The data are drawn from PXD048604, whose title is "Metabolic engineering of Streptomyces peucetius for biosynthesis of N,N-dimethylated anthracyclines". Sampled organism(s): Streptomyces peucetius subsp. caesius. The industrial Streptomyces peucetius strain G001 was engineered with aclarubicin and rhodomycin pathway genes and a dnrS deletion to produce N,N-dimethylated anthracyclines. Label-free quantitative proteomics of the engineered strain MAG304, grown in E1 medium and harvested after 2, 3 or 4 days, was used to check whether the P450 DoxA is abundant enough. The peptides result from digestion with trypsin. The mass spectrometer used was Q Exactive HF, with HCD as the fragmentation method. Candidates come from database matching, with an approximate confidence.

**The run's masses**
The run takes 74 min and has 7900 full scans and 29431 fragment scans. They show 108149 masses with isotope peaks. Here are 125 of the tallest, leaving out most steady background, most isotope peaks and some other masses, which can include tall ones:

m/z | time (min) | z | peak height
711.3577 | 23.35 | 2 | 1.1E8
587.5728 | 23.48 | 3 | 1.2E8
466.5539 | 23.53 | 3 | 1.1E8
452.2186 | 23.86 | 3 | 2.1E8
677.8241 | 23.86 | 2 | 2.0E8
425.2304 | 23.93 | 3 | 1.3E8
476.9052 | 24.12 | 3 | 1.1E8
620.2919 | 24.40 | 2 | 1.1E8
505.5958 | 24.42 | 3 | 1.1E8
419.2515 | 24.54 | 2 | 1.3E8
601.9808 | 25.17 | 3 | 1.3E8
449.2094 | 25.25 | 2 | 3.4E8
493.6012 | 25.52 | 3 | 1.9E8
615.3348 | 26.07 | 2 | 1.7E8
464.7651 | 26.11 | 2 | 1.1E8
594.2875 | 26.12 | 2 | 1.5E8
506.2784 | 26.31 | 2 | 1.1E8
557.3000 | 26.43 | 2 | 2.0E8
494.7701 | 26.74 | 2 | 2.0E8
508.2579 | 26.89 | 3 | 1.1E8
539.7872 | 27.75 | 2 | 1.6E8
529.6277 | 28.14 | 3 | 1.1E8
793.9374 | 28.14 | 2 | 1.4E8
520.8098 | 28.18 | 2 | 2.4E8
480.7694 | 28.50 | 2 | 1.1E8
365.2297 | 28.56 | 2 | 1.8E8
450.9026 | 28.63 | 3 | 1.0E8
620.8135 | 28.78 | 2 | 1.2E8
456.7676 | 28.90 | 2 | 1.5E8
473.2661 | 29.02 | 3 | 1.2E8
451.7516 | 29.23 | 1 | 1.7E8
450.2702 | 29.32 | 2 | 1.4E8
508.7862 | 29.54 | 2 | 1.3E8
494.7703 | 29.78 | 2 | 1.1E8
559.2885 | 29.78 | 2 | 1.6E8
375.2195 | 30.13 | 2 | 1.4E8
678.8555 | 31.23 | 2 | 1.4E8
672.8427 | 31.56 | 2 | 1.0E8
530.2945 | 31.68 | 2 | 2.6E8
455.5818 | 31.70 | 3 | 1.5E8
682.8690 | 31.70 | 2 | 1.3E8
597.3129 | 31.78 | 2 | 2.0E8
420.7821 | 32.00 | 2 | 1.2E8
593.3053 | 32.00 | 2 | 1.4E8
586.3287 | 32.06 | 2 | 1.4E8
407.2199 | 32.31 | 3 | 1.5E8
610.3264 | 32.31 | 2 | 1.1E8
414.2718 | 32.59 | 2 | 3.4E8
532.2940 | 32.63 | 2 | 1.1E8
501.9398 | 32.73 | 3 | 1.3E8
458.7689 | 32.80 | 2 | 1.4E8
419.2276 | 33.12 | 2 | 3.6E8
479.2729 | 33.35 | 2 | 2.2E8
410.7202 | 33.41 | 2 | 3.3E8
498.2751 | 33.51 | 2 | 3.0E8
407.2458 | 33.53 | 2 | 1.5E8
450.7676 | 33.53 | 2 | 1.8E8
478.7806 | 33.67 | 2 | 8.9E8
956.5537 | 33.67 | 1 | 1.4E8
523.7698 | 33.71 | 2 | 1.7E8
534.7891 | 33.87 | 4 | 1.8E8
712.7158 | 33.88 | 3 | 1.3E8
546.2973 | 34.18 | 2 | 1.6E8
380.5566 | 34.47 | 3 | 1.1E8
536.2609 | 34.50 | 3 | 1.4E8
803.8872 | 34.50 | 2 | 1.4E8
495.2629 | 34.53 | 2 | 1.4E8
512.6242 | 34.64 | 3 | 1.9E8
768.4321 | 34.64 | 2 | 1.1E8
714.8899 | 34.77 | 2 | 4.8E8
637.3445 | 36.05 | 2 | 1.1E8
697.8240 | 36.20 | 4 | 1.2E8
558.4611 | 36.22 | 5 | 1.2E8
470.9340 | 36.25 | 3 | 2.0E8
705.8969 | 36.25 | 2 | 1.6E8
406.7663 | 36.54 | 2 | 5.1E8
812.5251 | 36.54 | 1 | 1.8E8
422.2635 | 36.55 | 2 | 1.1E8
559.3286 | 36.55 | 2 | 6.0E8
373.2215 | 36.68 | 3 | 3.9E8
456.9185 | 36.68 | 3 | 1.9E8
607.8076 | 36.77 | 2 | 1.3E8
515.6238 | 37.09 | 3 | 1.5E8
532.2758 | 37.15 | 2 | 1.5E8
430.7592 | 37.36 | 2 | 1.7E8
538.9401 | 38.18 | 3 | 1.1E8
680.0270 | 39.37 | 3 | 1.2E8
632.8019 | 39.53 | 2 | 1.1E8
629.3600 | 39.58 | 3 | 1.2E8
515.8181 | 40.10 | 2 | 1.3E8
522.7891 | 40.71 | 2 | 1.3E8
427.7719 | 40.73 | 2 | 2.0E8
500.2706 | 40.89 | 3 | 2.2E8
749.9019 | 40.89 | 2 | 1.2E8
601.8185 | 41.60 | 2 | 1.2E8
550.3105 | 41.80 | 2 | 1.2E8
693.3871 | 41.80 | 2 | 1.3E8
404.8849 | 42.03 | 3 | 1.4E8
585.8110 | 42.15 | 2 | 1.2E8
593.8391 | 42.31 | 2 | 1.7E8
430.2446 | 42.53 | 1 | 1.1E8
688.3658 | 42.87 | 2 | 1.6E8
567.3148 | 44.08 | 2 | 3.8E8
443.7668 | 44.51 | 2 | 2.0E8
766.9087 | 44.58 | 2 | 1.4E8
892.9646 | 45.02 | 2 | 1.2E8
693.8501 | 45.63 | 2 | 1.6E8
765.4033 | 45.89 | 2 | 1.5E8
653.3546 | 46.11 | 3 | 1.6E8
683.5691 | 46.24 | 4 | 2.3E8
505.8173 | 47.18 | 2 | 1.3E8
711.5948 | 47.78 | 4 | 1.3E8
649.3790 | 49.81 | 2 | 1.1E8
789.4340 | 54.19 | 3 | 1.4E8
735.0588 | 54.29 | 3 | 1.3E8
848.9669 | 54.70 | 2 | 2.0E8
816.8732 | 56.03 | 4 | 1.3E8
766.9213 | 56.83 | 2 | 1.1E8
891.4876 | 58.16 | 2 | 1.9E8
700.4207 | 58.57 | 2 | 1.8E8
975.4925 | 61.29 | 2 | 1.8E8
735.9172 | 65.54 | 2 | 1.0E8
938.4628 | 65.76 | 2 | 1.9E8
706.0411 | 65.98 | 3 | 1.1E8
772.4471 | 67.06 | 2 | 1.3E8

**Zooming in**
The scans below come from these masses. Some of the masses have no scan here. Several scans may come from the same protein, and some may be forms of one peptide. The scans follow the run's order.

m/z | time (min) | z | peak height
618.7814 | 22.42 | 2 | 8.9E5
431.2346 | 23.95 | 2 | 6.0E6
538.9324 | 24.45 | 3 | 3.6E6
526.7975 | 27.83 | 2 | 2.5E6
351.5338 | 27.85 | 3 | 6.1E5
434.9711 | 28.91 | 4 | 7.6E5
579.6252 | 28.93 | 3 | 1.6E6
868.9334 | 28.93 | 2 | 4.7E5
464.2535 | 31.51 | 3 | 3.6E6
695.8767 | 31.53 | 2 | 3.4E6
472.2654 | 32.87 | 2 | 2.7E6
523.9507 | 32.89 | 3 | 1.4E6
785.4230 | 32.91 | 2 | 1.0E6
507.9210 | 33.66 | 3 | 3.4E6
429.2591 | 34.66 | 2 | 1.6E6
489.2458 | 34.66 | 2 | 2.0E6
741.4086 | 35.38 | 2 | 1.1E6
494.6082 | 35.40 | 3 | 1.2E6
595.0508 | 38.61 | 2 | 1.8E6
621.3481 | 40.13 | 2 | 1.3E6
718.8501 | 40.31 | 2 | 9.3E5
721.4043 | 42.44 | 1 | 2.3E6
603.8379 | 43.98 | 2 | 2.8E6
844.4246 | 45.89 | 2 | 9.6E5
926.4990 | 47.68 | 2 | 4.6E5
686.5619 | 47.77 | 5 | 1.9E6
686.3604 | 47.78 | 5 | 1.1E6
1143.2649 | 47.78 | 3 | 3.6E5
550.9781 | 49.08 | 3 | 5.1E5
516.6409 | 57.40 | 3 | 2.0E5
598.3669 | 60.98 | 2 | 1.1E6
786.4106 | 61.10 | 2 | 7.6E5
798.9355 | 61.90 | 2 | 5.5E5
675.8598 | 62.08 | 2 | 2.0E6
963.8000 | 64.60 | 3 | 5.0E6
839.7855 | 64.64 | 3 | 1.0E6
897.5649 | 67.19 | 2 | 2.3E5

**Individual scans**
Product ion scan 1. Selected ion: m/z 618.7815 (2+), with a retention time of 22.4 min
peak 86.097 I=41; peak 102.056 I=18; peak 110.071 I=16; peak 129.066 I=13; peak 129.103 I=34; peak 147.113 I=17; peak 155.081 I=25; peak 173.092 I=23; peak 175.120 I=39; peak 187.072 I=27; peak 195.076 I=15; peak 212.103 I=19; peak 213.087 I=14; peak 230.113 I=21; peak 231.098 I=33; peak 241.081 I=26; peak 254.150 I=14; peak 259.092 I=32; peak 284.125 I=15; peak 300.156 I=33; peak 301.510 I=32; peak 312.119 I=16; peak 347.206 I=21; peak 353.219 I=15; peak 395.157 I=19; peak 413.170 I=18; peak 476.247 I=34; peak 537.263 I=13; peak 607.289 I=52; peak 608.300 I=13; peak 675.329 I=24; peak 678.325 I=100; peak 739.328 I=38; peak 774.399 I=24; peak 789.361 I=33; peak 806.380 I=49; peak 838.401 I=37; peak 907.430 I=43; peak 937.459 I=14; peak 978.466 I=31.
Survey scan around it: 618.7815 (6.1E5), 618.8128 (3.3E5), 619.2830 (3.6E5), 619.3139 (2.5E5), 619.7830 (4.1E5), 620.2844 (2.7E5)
Annotation:
175.120  y1 +R
347.206  y3 +TA
476.247  y4 +E
607.289  y5 +M
678.325  y6 +A
806.380  y7 +Q
907.430  y8 +T
978.466  y9 +A
259.092  b2 +EE
789.361  y7-NH3
241.081  b2-H2O
312.119  b3-H2O
413.170  b4-H2O
102.056  a1
231.098  a2
155.081  int(AT-H2O)
173.092  int(AT)
212.103  int(TQ-H2O)
230.113  int(TQ)
Interpretation: EEATQAMETAR
Assignment confidence: firm

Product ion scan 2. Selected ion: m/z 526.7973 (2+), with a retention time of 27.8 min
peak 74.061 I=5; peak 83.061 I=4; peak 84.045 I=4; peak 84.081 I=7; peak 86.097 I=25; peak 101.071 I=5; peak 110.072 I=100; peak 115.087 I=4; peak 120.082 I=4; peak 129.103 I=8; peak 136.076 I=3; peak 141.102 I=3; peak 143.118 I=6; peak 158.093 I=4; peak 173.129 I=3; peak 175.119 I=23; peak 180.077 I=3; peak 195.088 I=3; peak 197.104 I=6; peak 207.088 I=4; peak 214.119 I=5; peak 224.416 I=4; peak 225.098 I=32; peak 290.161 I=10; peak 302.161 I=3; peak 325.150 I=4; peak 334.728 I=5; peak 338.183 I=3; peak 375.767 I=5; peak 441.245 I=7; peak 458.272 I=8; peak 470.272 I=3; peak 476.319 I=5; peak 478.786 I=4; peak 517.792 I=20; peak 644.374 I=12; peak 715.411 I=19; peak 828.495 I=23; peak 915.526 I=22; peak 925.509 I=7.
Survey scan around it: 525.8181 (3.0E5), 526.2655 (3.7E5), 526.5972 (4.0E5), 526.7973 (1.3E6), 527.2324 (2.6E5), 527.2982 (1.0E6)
Annotation:
175.119  y1 +R
458.272  y4 +PSV
644.374  y6 +SV
715.411  y7 +A
828.495  y8 +L
915.526  y9 +S
225.098  b2 +HS
338.183  b3 +L
158.093  y1-NH3
441.245  y4-NH3
207.088  b2-H2O
197.104  a2
517.792  precursor-H2O^2
86.097  imm. L/I
110.072  imm. H
Interpretation: HSLASVPSVR
Assignment confidence: firm

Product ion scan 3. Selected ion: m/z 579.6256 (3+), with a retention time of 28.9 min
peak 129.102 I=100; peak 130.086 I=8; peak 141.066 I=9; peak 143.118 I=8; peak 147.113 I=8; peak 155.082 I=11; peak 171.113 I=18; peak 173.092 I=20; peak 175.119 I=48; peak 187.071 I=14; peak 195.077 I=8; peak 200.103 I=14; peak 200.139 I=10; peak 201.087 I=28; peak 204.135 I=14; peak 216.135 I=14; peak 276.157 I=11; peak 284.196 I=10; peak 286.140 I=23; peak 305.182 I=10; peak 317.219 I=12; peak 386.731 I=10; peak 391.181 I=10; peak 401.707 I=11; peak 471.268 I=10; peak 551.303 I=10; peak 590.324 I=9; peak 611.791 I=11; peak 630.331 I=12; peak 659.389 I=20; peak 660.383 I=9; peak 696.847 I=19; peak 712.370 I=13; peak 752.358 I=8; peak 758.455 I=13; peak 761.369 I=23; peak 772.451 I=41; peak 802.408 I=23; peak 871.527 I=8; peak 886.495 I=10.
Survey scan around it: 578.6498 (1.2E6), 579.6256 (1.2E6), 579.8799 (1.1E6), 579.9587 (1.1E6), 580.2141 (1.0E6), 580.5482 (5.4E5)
Annotation:
175.119  y1 +R
551.303  y4 +YGR
276.157  y4^2
391.181  y6^2 +DD
611.791  y10^2
696.847  y12^2 +AV
761.369  y13^2 +E
216.135  b2 +SK
173.092  b3^2 +E
752.358  y13-H2O^2
Interpretation: SKEAVVNLDDDYGRR
Assignment confidence: good

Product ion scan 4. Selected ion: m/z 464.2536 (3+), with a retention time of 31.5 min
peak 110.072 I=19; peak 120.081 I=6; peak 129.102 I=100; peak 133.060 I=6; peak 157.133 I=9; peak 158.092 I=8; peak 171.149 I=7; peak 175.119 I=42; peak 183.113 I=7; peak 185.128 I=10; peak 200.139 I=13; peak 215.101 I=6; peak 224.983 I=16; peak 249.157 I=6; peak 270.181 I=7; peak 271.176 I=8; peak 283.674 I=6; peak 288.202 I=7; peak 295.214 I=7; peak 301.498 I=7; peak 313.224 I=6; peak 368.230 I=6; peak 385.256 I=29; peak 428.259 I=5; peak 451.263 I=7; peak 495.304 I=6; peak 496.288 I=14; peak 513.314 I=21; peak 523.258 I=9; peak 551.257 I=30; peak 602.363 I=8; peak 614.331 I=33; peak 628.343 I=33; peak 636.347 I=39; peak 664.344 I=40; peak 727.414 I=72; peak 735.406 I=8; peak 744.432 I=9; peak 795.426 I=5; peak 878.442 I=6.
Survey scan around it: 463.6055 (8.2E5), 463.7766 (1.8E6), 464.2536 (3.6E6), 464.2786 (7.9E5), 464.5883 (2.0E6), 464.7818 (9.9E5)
Annotation:
175.119  y1 +R
288.202  y2 +L
385.256  y3 +P
513.314  y4 +Q
628.343  y5 +D
727.414  y6 +V
551.257  b5
664.344  b6 +L
878.442  b8 +VD
158.092  y1-NH3
271.176  y2-NH3
368.230  y3-NH3
495.304  y4-H2O
496.288  y4-NH3
636.347  a6
215.101  int(VD)
270.181  int(GLV)
Interpretation: RYSSGLVDQPLR
Assignment confidence: firm

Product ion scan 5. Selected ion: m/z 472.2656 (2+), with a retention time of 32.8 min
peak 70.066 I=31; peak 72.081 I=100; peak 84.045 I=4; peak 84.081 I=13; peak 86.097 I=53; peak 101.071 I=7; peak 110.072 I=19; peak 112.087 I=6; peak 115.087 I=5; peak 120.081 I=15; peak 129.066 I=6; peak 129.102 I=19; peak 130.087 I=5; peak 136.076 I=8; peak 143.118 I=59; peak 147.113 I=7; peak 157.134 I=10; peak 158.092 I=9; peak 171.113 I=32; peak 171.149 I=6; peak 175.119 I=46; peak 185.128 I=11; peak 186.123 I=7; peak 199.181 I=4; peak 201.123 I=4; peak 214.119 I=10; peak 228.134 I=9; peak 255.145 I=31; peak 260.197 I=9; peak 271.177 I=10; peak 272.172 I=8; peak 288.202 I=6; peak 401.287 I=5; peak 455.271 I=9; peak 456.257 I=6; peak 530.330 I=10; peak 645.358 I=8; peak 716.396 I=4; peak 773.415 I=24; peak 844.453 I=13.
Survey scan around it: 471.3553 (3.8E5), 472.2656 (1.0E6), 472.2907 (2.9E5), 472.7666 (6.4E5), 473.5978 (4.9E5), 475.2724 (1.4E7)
Annotation:
175.119  y1 +R
288.202  y2 +I
401.287  y3 +L
530.330  y4 +E
645.358  y5 +D
716.396  y6 +A
773.415  y7 +G
844.453  y8 +A
171.113  b2 +VA
228.134  b3 +G
158.092  y1-NH3
271.177  y2-NH3
143.118  a2
101.071  int(AG-CO)
129.066  int(AG)
72.081  imm. V
84.045  imm. E-H2O
86.097  imm. L/I
112.087  imm. R-NH3
Interpretation: VAGADELIR
Assignment confidence: firm

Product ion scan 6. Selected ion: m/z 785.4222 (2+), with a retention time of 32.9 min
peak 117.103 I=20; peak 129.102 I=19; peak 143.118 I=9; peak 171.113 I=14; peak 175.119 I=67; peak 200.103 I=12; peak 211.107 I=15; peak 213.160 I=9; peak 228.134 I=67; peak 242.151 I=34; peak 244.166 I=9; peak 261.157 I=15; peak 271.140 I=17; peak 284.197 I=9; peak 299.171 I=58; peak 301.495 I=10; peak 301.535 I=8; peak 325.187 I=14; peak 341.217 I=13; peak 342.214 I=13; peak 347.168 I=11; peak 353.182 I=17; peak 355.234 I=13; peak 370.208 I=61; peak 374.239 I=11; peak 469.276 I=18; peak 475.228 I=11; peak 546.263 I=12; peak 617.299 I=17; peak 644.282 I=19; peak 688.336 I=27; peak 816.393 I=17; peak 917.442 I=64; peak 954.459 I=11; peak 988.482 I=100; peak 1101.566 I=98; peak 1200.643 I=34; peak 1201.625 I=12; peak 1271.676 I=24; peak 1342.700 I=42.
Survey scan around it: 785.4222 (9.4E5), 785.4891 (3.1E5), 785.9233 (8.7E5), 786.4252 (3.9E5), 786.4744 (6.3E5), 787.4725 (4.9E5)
Annotation:
175.119  y1 +R
347.168  y3 +GD
475.228  y4 +Q
546.263  y5 +A
617.299  y6 +A
688.336  y7 +A
816.393  y8 +Q
917.442  y9 +T
988.482  y10 +A
1101.566  y11 +I
1200.643  y12 +V
1271.676  y13 +A
1342.700  y14 +A
228.134  b2 +VQ
299.171  b3 +A
370.208  b4 +A
469.276  b5 +V
211.107  b2-NH3
353.182  b4-NH3
342.214  a4
143.118  int(AV-CO)
171.113  int(AV)
200.103  int(QA)
213.160  int(VI)
242.151  int(AAV)
271.140  int(QAA)
284.197  int(AVI)
355.234  int(AAVI)
Interpretation: VQAAVIATQAAAQGDR
Assignment confidence: firm

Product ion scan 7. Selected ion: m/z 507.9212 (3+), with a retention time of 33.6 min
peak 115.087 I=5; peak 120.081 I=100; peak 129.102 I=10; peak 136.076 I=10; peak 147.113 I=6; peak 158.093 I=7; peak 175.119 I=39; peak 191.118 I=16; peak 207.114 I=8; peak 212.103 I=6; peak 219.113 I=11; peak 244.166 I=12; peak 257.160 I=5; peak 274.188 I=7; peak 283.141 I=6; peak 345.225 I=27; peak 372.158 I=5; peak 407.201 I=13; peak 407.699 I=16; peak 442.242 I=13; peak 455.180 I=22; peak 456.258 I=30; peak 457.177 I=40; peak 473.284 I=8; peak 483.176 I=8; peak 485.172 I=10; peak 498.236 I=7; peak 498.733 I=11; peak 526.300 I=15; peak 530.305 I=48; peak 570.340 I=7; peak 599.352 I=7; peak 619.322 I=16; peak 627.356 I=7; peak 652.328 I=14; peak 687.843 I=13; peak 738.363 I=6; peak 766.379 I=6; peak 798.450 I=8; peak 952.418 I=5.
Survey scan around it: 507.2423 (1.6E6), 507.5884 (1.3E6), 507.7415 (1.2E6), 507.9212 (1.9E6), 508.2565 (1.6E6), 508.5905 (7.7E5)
Annotation:
147.113  y1 +K
244.166  y2 +P
526.300  y5 +PNA
456.258  b4
619.322  b5 +Y
498.236  b8^2 +FND
129.102  y1-H2O
283.141  int(PNA)
120.081  imm. F
136.076  imm. Y
498.733  b8^2 13C
Interpretation: ARIDYFNDPNAPK picked at isotope +1
Assignment confidence: good
From: NUDIX domain-containing protein (OGH68_10560, A0ABY6I4I9)

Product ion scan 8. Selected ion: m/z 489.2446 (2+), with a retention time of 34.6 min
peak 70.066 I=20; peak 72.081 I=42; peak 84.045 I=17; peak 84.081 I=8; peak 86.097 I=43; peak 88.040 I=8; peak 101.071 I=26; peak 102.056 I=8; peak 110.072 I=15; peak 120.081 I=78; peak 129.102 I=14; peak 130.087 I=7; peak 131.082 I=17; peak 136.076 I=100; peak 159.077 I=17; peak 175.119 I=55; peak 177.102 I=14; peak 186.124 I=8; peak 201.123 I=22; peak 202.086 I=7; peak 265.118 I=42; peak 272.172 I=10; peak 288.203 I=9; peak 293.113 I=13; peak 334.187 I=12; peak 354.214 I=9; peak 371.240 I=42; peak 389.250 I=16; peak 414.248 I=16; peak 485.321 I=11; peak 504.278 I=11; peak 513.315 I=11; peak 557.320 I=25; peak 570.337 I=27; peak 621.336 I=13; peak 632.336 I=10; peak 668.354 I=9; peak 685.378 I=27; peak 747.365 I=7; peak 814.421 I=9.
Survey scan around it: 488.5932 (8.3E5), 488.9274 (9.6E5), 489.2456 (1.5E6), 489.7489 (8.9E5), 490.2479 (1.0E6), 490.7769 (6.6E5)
Annotation:
175.119  y1 +R
371.240  y3 +PV
557.320  y4 +W
685.378  y5 +Q
814.421  y6 +E
293.113  b2 +YE
354.214  y3-NH3
668.354  y5-NH3
265.118  a2
70.066  imm. P
72.081  imm. V
84.045  imm. E-H2O
101.071  imm. Q
102.056  imm. E
136.076  imm. Y
Interpretation: YEQWPVR
Assignment confidence: firm
Apparently also in the isolation window: RVTGVGFDQDTLR (3+), giving y2 288.203, y3 389.250, b4 414.248, y4 504.278, b5 513.315, b6 570.337, y5 632.336, y6 747.365

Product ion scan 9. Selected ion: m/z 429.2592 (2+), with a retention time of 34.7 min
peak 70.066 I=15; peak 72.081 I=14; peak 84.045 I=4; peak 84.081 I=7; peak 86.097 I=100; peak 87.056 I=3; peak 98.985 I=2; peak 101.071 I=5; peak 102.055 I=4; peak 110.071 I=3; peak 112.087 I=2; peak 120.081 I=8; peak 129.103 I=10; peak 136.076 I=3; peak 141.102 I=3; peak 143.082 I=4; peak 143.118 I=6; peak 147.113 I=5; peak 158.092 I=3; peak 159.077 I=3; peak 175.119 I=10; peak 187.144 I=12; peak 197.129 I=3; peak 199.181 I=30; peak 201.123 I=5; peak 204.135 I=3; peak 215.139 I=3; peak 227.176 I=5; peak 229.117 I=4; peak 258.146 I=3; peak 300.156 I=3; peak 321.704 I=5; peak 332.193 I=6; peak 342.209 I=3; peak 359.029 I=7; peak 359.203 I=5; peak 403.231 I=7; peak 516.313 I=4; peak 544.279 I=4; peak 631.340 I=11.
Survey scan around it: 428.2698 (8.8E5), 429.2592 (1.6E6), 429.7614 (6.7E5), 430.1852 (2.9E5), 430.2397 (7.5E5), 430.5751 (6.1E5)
Annotation:
147.113  y1 +K
332.193  y3 +GQ
403.231  y4 +A
516.313  y5 +L
631.340  y6 +D
227.176  b2 +LL
129.103  y1-H2O
258.146  y2-NH3
199.181  a2
201.123  int(LD-CO)
229.117  int(LD)
300.156  int(DLA)
84.045  imm. Q-NH3
84.081  imm. K-NH3
86.097  imm. L/I
101.071  imm. Q
Interpretation: LLDLAGQK
Assignment confidence: firm
From: RNA helicase (OGH68_24125, A0ABY6IEF9)

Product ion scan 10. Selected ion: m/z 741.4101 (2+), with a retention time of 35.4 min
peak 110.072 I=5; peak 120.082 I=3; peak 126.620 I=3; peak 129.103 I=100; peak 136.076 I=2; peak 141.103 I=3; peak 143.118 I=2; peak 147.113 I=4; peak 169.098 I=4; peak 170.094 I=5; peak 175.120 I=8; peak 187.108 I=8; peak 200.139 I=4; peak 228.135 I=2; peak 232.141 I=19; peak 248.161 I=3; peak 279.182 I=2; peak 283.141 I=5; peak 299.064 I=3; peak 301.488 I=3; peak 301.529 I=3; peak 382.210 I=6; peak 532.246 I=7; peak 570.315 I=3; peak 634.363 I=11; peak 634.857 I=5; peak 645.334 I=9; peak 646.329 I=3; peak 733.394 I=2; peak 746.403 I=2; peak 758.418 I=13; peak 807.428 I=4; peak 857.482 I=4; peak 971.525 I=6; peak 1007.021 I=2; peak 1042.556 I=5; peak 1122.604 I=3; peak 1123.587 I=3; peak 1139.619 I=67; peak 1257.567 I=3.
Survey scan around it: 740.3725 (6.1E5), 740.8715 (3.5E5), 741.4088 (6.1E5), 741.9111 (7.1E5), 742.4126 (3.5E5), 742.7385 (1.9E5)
Annotation:
175.120  y1 +R
232.141  y2 +G
532.246  y5 +AND
645.334  y6 +I
758.418  y7 +L
857.482  y8 +V
971.525  y9 +N
1042.556  y10 +A
1139.619  y11 +P
570.315  y11^2
634.363  y12^2 +K
1122.604  y11-NH3
187.108  a2
141.103  int(PA-CO)
169.098  int(PA)
283.141  int(PAN)
382.210  int(PANV)
Interpretation: DVKPANVLIANDGR
Assignment confidence: firm

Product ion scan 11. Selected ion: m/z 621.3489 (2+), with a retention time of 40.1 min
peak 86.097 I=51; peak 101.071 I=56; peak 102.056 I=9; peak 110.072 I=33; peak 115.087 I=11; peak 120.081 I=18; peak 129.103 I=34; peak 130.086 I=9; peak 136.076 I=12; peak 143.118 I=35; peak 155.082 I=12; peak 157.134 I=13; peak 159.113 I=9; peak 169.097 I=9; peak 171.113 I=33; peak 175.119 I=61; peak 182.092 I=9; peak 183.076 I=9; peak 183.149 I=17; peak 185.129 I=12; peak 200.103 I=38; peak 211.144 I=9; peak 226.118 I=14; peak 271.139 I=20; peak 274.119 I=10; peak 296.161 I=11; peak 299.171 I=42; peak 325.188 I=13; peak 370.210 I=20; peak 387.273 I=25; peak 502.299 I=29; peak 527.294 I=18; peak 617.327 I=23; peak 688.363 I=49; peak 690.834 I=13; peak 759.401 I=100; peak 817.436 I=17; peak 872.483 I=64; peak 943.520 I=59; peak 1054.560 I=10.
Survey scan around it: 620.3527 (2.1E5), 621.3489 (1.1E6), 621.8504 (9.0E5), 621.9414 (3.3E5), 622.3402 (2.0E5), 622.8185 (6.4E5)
Annotation:
175.119  y1 +R
387.273  y3 +VL
502.299  y4 +D
617.327  y5 +D
688.363  y6 +A
759.401  y7 +A
872.483  y8 +L
943.520  y9 +A
171.113  b2 +VA
299.171  b3 +Q
370.210  b4 +A
1054.560  y10-NH3
527.294  y10-H2O^2
143.118  a2
157.134  int(AL-CO)
185.129  int(AL)
200.103  int(AQ)
271.139  int(AQA)
86.097  imm. L/I
101.071  imm. Q
Interpretation: VAQALAADDVLR
Assignment confidence: firm

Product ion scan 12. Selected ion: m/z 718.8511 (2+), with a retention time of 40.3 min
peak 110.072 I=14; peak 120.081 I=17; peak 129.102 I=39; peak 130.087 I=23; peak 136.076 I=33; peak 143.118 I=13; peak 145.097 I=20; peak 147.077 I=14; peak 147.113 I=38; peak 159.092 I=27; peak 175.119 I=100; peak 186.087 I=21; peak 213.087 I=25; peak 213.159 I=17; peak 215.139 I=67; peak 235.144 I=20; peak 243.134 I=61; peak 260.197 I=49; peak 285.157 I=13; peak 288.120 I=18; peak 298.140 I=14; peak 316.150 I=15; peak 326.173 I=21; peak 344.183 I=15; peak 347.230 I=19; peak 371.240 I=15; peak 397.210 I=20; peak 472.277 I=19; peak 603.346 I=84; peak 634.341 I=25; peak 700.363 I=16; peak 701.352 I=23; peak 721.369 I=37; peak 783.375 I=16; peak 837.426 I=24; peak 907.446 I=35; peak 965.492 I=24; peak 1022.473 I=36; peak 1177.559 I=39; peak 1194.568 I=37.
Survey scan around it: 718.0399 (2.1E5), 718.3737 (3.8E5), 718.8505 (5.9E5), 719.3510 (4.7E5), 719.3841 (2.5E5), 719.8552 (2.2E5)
Annotation:
147.113  y1 +K
260.197  y2 +L
347.230  y3 +S
634.341  y6 +SAE
721.369  y7 +S
907.446  y8 +W
1022.473  y9 +D
1194.568  y11 +TA
243.134  b2 +LE
344.183  b3 +T
129.102  y1-H2O
130.087  y1-NH3
326.173  b3-H2O
397.210  b4-H2O
215.139  a2
288.120  int(TAD)
159.092  imm. W
Interpretation: LETADWSSAESLK
Assignment confidence: firm
Apparently also in the isolation window: RVFASFEQPDLK (2+), giving y4 472.277, b7 837.426, b8 965.492, b10 1177.559

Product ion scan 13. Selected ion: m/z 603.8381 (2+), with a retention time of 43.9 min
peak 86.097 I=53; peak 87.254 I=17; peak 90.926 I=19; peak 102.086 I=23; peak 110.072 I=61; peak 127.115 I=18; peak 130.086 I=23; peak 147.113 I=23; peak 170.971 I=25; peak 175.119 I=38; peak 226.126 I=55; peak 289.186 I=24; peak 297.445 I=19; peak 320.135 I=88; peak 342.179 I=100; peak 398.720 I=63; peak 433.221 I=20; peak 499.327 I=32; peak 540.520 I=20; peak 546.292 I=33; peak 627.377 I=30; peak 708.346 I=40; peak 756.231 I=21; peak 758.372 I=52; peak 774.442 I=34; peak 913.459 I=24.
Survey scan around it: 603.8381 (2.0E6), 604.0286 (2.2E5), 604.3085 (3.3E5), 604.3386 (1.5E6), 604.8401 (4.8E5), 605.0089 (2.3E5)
Annotation:
147.113  y1 +K
289.186  y3 +AA
499.327  y5 +PI
627.377  y7 +GA
774.442  y8 +F
320.135  b3 +(pyro)-QAH
433.221  b4 +I
708.346  b7 +FGA
130.086  y1-NH3
86.097  imm. L/I
110.072  imm. H
Interpretation: (pyro)-QAHIFGAPIAAK
Assignment confidence: firm

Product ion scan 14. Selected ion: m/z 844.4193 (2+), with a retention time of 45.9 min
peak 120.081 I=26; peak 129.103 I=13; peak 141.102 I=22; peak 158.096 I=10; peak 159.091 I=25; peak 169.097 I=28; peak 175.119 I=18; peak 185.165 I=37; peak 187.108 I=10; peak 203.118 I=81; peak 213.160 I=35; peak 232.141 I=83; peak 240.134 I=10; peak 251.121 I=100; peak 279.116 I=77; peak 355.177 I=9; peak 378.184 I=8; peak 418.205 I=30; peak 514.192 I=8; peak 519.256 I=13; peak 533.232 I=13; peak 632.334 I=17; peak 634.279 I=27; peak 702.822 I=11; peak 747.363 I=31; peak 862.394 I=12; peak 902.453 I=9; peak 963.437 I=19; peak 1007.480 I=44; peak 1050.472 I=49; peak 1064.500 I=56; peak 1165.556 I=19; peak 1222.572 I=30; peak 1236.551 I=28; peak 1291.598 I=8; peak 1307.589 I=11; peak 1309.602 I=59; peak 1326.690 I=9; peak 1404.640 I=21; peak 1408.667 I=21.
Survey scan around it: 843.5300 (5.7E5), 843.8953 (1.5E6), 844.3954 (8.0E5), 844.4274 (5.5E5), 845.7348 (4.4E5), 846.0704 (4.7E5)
Annotation:
175.119  y1 +R
232.141  y2 +G
519.256  y5 +SAE
632.334  y6 +I
747.363  y7 +D
862.394  y8 +D
963.437  y9 +T
1050.472  y10 +S
1236.551  y11 +W
1307.589  y12 +A
1404.640  y13 +P
702.822  y13^2
213.160  b2 +VL
185.165  a2
240.134  int(APA)
355.177  int(PAW)
159.091  imm. W
Interpretation: VLAPAWSTDDISAEGR
Assignment confidence: firm
From: Phenylacetate-CoA oxygenase subunit PaaJ (paaJ, A0ABY6IIL8)
Apparently also in the isolation window: FMVSGTGPYLTDADGR (2+), giving b2 279.116, b3 378.184, y4 418.205, y5 533.232, y6 634.279, y9 1007.480, y10 1064.500, y11 1165.556, y12 1222.572, y13 1309.602, y14 1408.667

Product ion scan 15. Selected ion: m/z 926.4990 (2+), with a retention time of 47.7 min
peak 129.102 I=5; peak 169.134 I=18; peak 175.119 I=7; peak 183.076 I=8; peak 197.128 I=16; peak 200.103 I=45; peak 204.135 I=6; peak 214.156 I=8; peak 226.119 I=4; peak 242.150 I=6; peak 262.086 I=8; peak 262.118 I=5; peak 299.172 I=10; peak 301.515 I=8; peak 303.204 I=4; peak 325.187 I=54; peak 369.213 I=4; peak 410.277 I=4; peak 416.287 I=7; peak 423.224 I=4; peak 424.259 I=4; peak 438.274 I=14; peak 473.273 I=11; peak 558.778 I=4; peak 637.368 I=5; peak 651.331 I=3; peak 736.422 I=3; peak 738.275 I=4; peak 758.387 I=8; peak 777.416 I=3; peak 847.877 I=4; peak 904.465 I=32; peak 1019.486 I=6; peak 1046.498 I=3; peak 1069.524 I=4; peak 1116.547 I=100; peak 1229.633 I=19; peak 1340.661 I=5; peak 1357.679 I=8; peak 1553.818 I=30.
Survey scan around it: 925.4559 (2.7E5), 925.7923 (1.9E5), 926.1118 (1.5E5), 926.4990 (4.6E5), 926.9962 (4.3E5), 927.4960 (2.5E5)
Annotation:
175.119  y1 +R
904.465  y9
1019.486  y10 +D
1116.547  y11 +P
558.778  y11^2
1229.633  y12 +L
1357.679  y13 +Q
1553.818  y15 +PV
777.416  y15^2
200.103  b2 +AQ
299.172  b3 +V
1340.661  y13-NH3
183.076  b2-NH3
169.134  int(VP-CO)
197.128  int(VP)
214.156  int(QL-CO)
242.150  int(QL)
325.187  int(QVP)
424.259  int(QVPV)
438.274  int(PVQL)
Interpretation: AQVPVQLPDGTGGVQMVR
Assignment confidence: good

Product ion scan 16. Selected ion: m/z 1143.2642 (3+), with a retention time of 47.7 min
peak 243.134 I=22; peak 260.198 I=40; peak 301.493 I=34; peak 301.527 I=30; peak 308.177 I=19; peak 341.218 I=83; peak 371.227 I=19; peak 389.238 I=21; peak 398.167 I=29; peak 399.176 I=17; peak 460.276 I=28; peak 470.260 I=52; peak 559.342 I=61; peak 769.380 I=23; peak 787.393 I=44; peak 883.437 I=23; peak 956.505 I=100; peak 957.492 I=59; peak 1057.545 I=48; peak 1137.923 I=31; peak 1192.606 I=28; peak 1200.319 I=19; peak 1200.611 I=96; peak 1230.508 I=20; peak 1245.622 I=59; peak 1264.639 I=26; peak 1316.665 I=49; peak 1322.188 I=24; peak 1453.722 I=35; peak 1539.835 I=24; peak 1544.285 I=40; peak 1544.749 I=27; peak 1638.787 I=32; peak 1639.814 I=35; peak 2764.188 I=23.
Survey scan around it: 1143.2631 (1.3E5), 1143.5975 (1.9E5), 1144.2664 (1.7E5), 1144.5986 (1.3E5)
Annotation:
260.198  y2 +IK
389.238  y3 +E
460.276  y4 +A
559.342  y5 +V
956.505  y9
1057.545  y10 +T
1245.622  y12 +TS
1316.665  y13 +A
1453.722  y14 +H
1638.787  y16 +NA
1200.611  y23^2
1264.639  y24^2 +K
1544.285  y29^2
341.218  b3 +NLL
470.260  b4 +E
787.393  b7 +TTD
1539.835  b14
371.227  y3-H2O
769.380  b7-H2O
883.437  b8-NH3
243.134  int(LE)
398.167  int(PQGD)
Interpretation: NLLETTDLKPSEVVHLNAHATSTPQGDVAEIK
Assignment confidence: firm

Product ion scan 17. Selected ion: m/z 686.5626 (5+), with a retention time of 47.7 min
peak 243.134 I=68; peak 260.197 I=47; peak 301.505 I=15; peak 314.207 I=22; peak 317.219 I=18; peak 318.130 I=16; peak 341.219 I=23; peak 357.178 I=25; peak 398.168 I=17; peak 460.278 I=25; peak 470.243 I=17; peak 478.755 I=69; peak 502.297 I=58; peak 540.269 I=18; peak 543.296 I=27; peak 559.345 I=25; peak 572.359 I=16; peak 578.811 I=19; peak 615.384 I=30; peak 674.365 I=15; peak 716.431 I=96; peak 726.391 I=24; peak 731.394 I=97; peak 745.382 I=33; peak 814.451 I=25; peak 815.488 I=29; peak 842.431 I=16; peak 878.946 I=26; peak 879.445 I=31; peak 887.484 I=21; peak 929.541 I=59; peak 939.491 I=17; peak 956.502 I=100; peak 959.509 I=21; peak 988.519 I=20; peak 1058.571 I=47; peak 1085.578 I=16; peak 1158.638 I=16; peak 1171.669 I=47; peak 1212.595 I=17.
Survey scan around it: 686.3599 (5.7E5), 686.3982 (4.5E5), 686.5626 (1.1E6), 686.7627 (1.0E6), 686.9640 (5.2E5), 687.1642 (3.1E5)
Annotation:
260.197  y2 +IK
460.278  y4 +AE
559.345  y5 +V
731.394  y7 +GD
956.502  y9 +PQ
478.755  y9^2
341.219  b3 +NLL
842.431  y8-NH3
470.243  y9-NH3^2
318.130  int(TTD)
398.168  int(PQGD)
Interpretation: NLLETTDLKPSEVVHLNAHATSTPQGDVAEIK picked at isotope +1
Assignment confidence: tentative

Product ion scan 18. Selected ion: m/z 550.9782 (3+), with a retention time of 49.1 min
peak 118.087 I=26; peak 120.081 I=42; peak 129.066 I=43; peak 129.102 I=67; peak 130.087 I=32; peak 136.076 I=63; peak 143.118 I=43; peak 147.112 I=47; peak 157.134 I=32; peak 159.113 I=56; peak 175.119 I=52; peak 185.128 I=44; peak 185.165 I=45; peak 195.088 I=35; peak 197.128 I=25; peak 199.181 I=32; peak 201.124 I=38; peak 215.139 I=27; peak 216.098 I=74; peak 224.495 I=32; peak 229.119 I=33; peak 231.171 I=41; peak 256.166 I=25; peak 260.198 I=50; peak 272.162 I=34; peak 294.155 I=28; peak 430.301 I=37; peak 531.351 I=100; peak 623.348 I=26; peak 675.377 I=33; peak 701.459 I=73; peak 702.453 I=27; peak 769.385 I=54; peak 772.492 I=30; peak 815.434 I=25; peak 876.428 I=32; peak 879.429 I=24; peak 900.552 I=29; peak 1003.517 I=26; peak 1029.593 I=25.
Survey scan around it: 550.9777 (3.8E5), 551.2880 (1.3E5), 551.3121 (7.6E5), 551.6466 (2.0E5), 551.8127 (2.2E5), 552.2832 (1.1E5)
Annotation:
147.112  y1 +K
260.198  y2 +L
430.301  y4 +GL
531.351  y5 +T
701.459  y7 +GI
772.492  y8 +A
900.552  y10 +GA
1029.593  y11 +E
216.098  b2 +TN
879.429  b9
129.102  y1-H2O
130.087  y1-NH3
272.162  int(GIT)
294.155  int(VGH)
Interpretation: TNVGHLEGAAGITGLLK
Assignment confidence: firm

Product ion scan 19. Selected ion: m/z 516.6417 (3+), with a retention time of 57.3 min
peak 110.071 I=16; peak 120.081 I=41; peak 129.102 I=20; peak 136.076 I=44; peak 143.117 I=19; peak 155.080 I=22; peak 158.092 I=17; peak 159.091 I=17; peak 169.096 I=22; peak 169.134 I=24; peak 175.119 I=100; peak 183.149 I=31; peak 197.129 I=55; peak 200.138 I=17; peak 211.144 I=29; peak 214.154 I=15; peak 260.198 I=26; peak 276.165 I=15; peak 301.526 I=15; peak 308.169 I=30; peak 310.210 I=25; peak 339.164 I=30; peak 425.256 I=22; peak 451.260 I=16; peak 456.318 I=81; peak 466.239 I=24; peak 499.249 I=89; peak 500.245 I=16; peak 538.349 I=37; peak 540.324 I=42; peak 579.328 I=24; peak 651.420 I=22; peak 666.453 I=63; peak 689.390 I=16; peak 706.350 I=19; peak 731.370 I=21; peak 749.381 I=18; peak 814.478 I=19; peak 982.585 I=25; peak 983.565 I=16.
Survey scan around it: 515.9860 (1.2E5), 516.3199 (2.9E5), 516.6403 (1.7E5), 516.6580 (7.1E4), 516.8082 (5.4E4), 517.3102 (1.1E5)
Annotation:
175.119  y1 +R
425.256  y3 +IH
538.349  y4 +L
651.420  y5 +L
982.585  y8 +PAY
540.324  y9^2 +P
158.092  y1-NH3
339.164  b3-NH3
451.260  b4-H2O
214.154  a2
110.071  imm. H
136.076  imm. Y
Interpretation: QLNLPPAYLLIHR
Assignment confidence: firm

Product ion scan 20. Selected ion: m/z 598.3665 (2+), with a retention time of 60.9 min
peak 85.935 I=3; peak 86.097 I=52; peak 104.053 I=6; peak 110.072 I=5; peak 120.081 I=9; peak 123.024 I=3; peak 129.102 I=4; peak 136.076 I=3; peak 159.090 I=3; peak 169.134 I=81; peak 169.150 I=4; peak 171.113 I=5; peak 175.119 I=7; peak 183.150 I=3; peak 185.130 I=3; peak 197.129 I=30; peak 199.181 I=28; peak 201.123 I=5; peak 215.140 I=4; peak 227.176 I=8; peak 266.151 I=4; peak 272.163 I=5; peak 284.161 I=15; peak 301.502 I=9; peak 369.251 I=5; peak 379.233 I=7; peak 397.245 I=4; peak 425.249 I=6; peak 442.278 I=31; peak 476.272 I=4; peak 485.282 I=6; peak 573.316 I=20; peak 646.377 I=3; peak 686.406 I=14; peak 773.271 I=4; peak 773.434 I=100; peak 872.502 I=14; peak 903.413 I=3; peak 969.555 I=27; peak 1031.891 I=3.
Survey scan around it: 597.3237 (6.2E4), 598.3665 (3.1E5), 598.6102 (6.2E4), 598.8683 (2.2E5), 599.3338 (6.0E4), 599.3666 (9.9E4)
Annotation:
175.119  y1 +R
442.278  y4 +PLG
573.316  y5 +M
686.406  y6 +L
773.434  y7 +S
872.502  y8 +V
969.555  y9 +P
485.282  y9^2
227.176  b2 +LI
425.249  y4-NH3
476.272  y9-H2O^2
199.181  a2
169.134  int(PV-CO)
171.113  int(LG)
197.129  int(PV)
201.123  int(SL)
266.151  int(PVS-H2O)
284.161  int(PVS)
397.245  int(IPVS)
86.097  imm. L/I
104.053  imm. M
Interpretation: LIPVSLMPLGR
Assignment confidence: firm
From: YccF domain-containing protein (OGH68_21480, A0ABY6I9T7)

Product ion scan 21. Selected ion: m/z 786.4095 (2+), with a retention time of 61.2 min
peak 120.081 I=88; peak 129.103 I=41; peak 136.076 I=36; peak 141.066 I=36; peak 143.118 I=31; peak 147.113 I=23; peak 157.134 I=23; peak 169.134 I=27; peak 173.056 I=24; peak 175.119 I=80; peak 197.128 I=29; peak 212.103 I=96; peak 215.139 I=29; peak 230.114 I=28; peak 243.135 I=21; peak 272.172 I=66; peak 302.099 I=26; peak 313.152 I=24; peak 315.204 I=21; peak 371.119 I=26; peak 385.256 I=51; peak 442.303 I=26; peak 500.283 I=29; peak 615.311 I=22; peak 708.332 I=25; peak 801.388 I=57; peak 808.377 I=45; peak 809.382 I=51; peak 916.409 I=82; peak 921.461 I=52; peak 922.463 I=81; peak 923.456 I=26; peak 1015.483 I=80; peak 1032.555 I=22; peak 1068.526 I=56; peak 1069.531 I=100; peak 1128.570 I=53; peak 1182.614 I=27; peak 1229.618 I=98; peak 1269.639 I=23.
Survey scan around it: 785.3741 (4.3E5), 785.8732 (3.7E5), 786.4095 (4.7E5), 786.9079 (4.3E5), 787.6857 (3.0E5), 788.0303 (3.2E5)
Annotation:
175.119  y1 +R
272.172  y2 +P
385.256  y3 +I
500.283  y4 +D
615.311  y5 +D
801.388  y6 +W
916.409  y7 +D
1015.483  y8 +V
1128.570  y9 +L
1229.618  y10 +T
230.114  b3 +GTA
141.066  b2-H2O
212.103  b3-H2O
197.128  int(IT-H2O)
215.139  int(IT)
Interpretation: GTAITLVDWDDIPR
Assignment confidence: firm
From: RNA helicase (OGH68_24125, A0ABY6IEF9)
Apparently also in the isolation window: DGESLFLTC(cam)SVWR (2+), giving b2 173.056, b3 302.099, y6 808.377, y7 921.461, y8 1068.526

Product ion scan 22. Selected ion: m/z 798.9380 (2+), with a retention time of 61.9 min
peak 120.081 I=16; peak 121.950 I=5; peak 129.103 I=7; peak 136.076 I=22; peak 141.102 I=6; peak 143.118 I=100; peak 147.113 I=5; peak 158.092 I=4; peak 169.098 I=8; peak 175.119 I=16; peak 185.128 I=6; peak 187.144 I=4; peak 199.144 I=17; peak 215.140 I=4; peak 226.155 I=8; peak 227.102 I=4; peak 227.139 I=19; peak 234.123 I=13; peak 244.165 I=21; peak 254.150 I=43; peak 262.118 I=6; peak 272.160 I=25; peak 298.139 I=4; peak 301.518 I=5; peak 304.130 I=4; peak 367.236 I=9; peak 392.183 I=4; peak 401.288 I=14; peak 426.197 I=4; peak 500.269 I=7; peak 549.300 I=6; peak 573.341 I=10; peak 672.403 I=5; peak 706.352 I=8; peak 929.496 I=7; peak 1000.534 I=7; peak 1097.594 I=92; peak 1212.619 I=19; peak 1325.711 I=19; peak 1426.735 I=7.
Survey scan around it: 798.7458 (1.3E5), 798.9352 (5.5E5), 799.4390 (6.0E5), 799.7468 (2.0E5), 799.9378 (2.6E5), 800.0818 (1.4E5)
Annotation:
175.119  y1 +R
401.288  y3 +LL
573.341  y5 +GD
672.403  y6 +V
929.496  y8 +EQ
1000.534  y9 +A
1097.594  y10 +P
549.300  y10^2
1212.619  y11 +D
1325.711  y12 +L
1426.735  y13 +T
272.160  b2 +(cam)-IT
500.269  b4 +LD
158.092  y1-NH3
254.150  b2-H2O
367.236  b3-H2O
143.118  a1
244.165  a2
141.102  int(PA-CO)
169.098  int(PA)
187.144  int(TL-CO)
215.140  int(TL)
298.139  int(PAE)
426.197  int(PAEQ)
Interpretation: (cam)-ITLDPAEQVGDLLR
Assignment confidence: good

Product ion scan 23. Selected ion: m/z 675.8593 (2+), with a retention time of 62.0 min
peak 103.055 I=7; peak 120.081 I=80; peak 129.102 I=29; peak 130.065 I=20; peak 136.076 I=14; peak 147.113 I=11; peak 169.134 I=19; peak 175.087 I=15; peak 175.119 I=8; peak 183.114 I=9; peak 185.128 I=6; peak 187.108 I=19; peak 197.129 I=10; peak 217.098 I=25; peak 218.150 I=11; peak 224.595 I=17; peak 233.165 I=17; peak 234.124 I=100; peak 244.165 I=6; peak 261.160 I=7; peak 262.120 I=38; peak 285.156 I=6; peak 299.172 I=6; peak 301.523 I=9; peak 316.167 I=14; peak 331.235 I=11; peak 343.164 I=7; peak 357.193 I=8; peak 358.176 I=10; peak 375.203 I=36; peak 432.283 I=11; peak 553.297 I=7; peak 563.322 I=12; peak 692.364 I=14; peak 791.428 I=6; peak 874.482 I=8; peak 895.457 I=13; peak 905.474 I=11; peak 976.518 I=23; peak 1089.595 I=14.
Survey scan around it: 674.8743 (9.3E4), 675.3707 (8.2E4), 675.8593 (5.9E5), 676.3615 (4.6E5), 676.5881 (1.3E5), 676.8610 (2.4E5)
Annotation:
147.113  y1 +K
218.150  y2 +A
331.235  y3 +L
432.283  y4 +T
563.322  y5 +M
692.364  y6 +E
791.428  y7 +V
905.474  y8 +N
976.518  y9 +A
1089.595  y10 +L
262.120  b2 +NF
375.203  b3 +L
129.102  y1-H2O
357.193  b3-H2O
358.176  b3-NH3
234.124  a2
185.128  int(LA)
233.165  int(FL-CO)
261.160  int(FL)
285.156  int(ANV)
299.172  int(LAN)
343.164  int(NVE)
120.081  imm. F
Interpretation: NFLANVEMTLAK
Assignment confidence: firm

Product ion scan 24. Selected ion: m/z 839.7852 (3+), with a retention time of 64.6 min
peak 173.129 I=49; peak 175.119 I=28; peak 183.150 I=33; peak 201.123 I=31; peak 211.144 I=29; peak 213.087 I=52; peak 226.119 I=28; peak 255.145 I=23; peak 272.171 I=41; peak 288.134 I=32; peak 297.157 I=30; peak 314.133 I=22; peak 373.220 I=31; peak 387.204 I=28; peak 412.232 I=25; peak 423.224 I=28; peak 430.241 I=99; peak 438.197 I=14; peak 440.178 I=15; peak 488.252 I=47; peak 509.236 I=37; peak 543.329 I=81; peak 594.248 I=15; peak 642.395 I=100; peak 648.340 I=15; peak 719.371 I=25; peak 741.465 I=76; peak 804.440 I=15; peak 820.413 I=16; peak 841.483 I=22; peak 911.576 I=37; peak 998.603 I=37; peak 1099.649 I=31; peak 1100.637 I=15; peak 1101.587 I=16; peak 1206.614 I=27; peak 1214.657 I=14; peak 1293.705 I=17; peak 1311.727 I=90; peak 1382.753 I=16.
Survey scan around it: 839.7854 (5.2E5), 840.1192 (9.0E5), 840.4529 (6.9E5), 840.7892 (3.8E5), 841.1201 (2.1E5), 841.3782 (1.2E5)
Annotation:
175.119  y1 +R
272.171  y2 +P
373.220  y3 +T
430.241  y4 +G
543.329  y5 +L
642.395  y6 +V
741.465  y7 +V
911.576  y9 +GL
998.603  y10 +S
1099.649  y11 +T
1214.657  y12 +D
1311.727  y13 +P
1382.753  y14 +A
804.440  y17^2 +PGA
201.123  b2 +TV
387.204  b3 +W
488.252  b4 +T
1206.614  b12
255.145  y2-NH3
412.232  y4-H2O
1293.705  y13-H2O
173.129  a2
183.150  int(PL-CO)
211.144  int(PL)
213.087  int(PD)
226.119  int(PGA)
288.134  int(WT)
297.157  int(PGAA)
314.133  int(PDT)
423.224  int(PLPD)
438.197  int(PDPGA)
509.236  int(PDPGAA)
Interpretation: TVWTPLPDPGAAPDTSGLVVLGTPR
Assignment confidence: firm

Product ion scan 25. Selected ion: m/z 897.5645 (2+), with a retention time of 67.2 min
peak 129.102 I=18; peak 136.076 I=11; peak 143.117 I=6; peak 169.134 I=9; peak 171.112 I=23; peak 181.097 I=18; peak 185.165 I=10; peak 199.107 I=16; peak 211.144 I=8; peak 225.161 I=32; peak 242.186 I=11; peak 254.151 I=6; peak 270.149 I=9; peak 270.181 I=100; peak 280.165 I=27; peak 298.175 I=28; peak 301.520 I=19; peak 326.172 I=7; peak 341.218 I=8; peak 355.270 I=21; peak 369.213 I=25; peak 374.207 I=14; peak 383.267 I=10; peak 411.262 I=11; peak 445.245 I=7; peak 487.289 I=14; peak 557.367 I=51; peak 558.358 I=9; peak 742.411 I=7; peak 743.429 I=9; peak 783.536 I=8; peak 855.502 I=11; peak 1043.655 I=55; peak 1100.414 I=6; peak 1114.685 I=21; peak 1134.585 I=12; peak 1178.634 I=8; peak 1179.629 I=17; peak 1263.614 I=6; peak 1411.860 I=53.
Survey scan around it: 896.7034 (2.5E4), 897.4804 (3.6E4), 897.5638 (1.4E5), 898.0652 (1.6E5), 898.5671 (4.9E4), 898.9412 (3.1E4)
Annotation:
557.367  y5
783.536  y7 +LL
1043.655  y9 +PY
1114.685  y10 +A
1411.860  y13 +PTV
171.112  b2 +LG
270.181  b3 +V
383.267  b4 +I
129.102  y1-H2O
143.117  a2
242.186  a3
355.270  a4
181.097  int(PT-H2O)
199.107  int(PT)
211.144  int(IP)
280.165  int(PTV-H2O)
298.175  int(PTV)
369.213  int(PTVA)
374.207  int(PYL)
411.262  int(VIPT)
445.245  int(APYL)
487.289  int(PYLL)
136.076  imm. Y
Interpretation: LGVIPTVAPYLLPTVLK
Assignment confidence: good

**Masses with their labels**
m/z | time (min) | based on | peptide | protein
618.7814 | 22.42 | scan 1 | EEATQAMETAR | -
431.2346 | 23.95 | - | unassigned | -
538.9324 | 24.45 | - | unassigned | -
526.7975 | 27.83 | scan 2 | HSLASVPSVR | -
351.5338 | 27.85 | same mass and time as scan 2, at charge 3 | HSLASVPSVR | -
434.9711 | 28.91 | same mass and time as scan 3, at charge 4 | SKEAVVNLDDDYGRR | -
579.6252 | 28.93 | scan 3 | SKEAVVNLDDDYGRR | -
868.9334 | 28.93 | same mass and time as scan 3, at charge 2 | SKEAVVNLDDDYGRR | -
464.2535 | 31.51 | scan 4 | RYSSGLVDQPLR | -
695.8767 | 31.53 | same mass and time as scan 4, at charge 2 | RYSSGLVDQPLR | -
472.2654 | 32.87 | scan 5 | VAGADELIR | -
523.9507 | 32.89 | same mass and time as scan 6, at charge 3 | VQAAVIATQAAAQGDR | -
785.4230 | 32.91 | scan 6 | VQAAVIATQAAAQGDR | -
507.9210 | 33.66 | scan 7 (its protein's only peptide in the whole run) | ARIDYFNDPNAPK picked at isotope +1 | NUDIX domain-containing protein (A0ABY6I4I9) (rests on one peptide)
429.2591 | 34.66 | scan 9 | LLDLAGQK | RNA helicase (A0ABY6IEF9)
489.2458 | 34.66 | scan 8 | YEQWPVR | -
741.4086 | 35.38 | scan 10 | DVKPANVLIANDGR | -
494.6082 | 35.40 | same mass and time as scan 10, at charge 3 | DVKPANVLIANDGR | -
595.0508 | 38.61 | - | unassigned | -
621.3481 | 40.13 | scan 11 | VAQALAADDVLR | -
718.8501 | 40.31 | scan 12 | LETADWSSAESLK | -
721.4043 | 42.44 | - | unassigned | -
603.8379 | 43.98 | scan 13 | (pyro)-QAHIFGAPIAAK | -
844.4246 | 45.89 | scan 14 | VLAPAWSTDDISAEGR | paaJ
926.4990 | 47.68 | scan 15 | AQVPVQLPDGTGGVQMVR | -
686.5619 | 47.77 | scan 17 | NLLETTDLKPSEVVHLNAHATSTPQGDVAEIK picked at isotope +1 (uncertain) | -
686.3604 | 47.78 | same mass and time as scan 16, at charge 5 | NLLETTDLKPSEVVHLNAHATSTPQGDVAEIK | -
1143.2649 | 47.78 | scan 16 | NLLETTDLKPSEVVHLNAHATSTPQGDVAEIK | -
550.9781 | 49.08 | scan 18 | TNVGHLEGAAGITGLLK | -
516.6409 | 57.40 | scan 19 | QLNLPPAYLLIHR | -
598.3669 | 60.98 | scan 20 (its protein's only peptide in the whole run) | LIPVSLMPLGR | YccF domain-containing protein (A0ABY6I9T7) (rests on one peptide)
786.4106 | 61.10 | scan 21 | GTAITLVDWDDIPR | RNA helicase (A0ABY6IEF9)
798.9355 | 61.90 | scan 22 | (cam)-ITLDPAEQVGDLLR | -
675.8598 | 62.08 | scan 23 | NFLANVEMTLAK | -
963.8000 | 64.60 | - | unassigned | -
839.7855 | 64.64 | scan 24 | TVWTPLPDPGAAPDTSGLVVLGTPR | -
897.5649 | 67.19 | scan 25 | LGVIPTVAPYLLPTVLK | -

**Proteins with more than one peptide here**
- Scans 9 and 21: 2 peptides of RNA helicase (OGH68_24125, A0ABY6IEF9). These scans cover residues 114-121 and 324-337 of its 642 residues.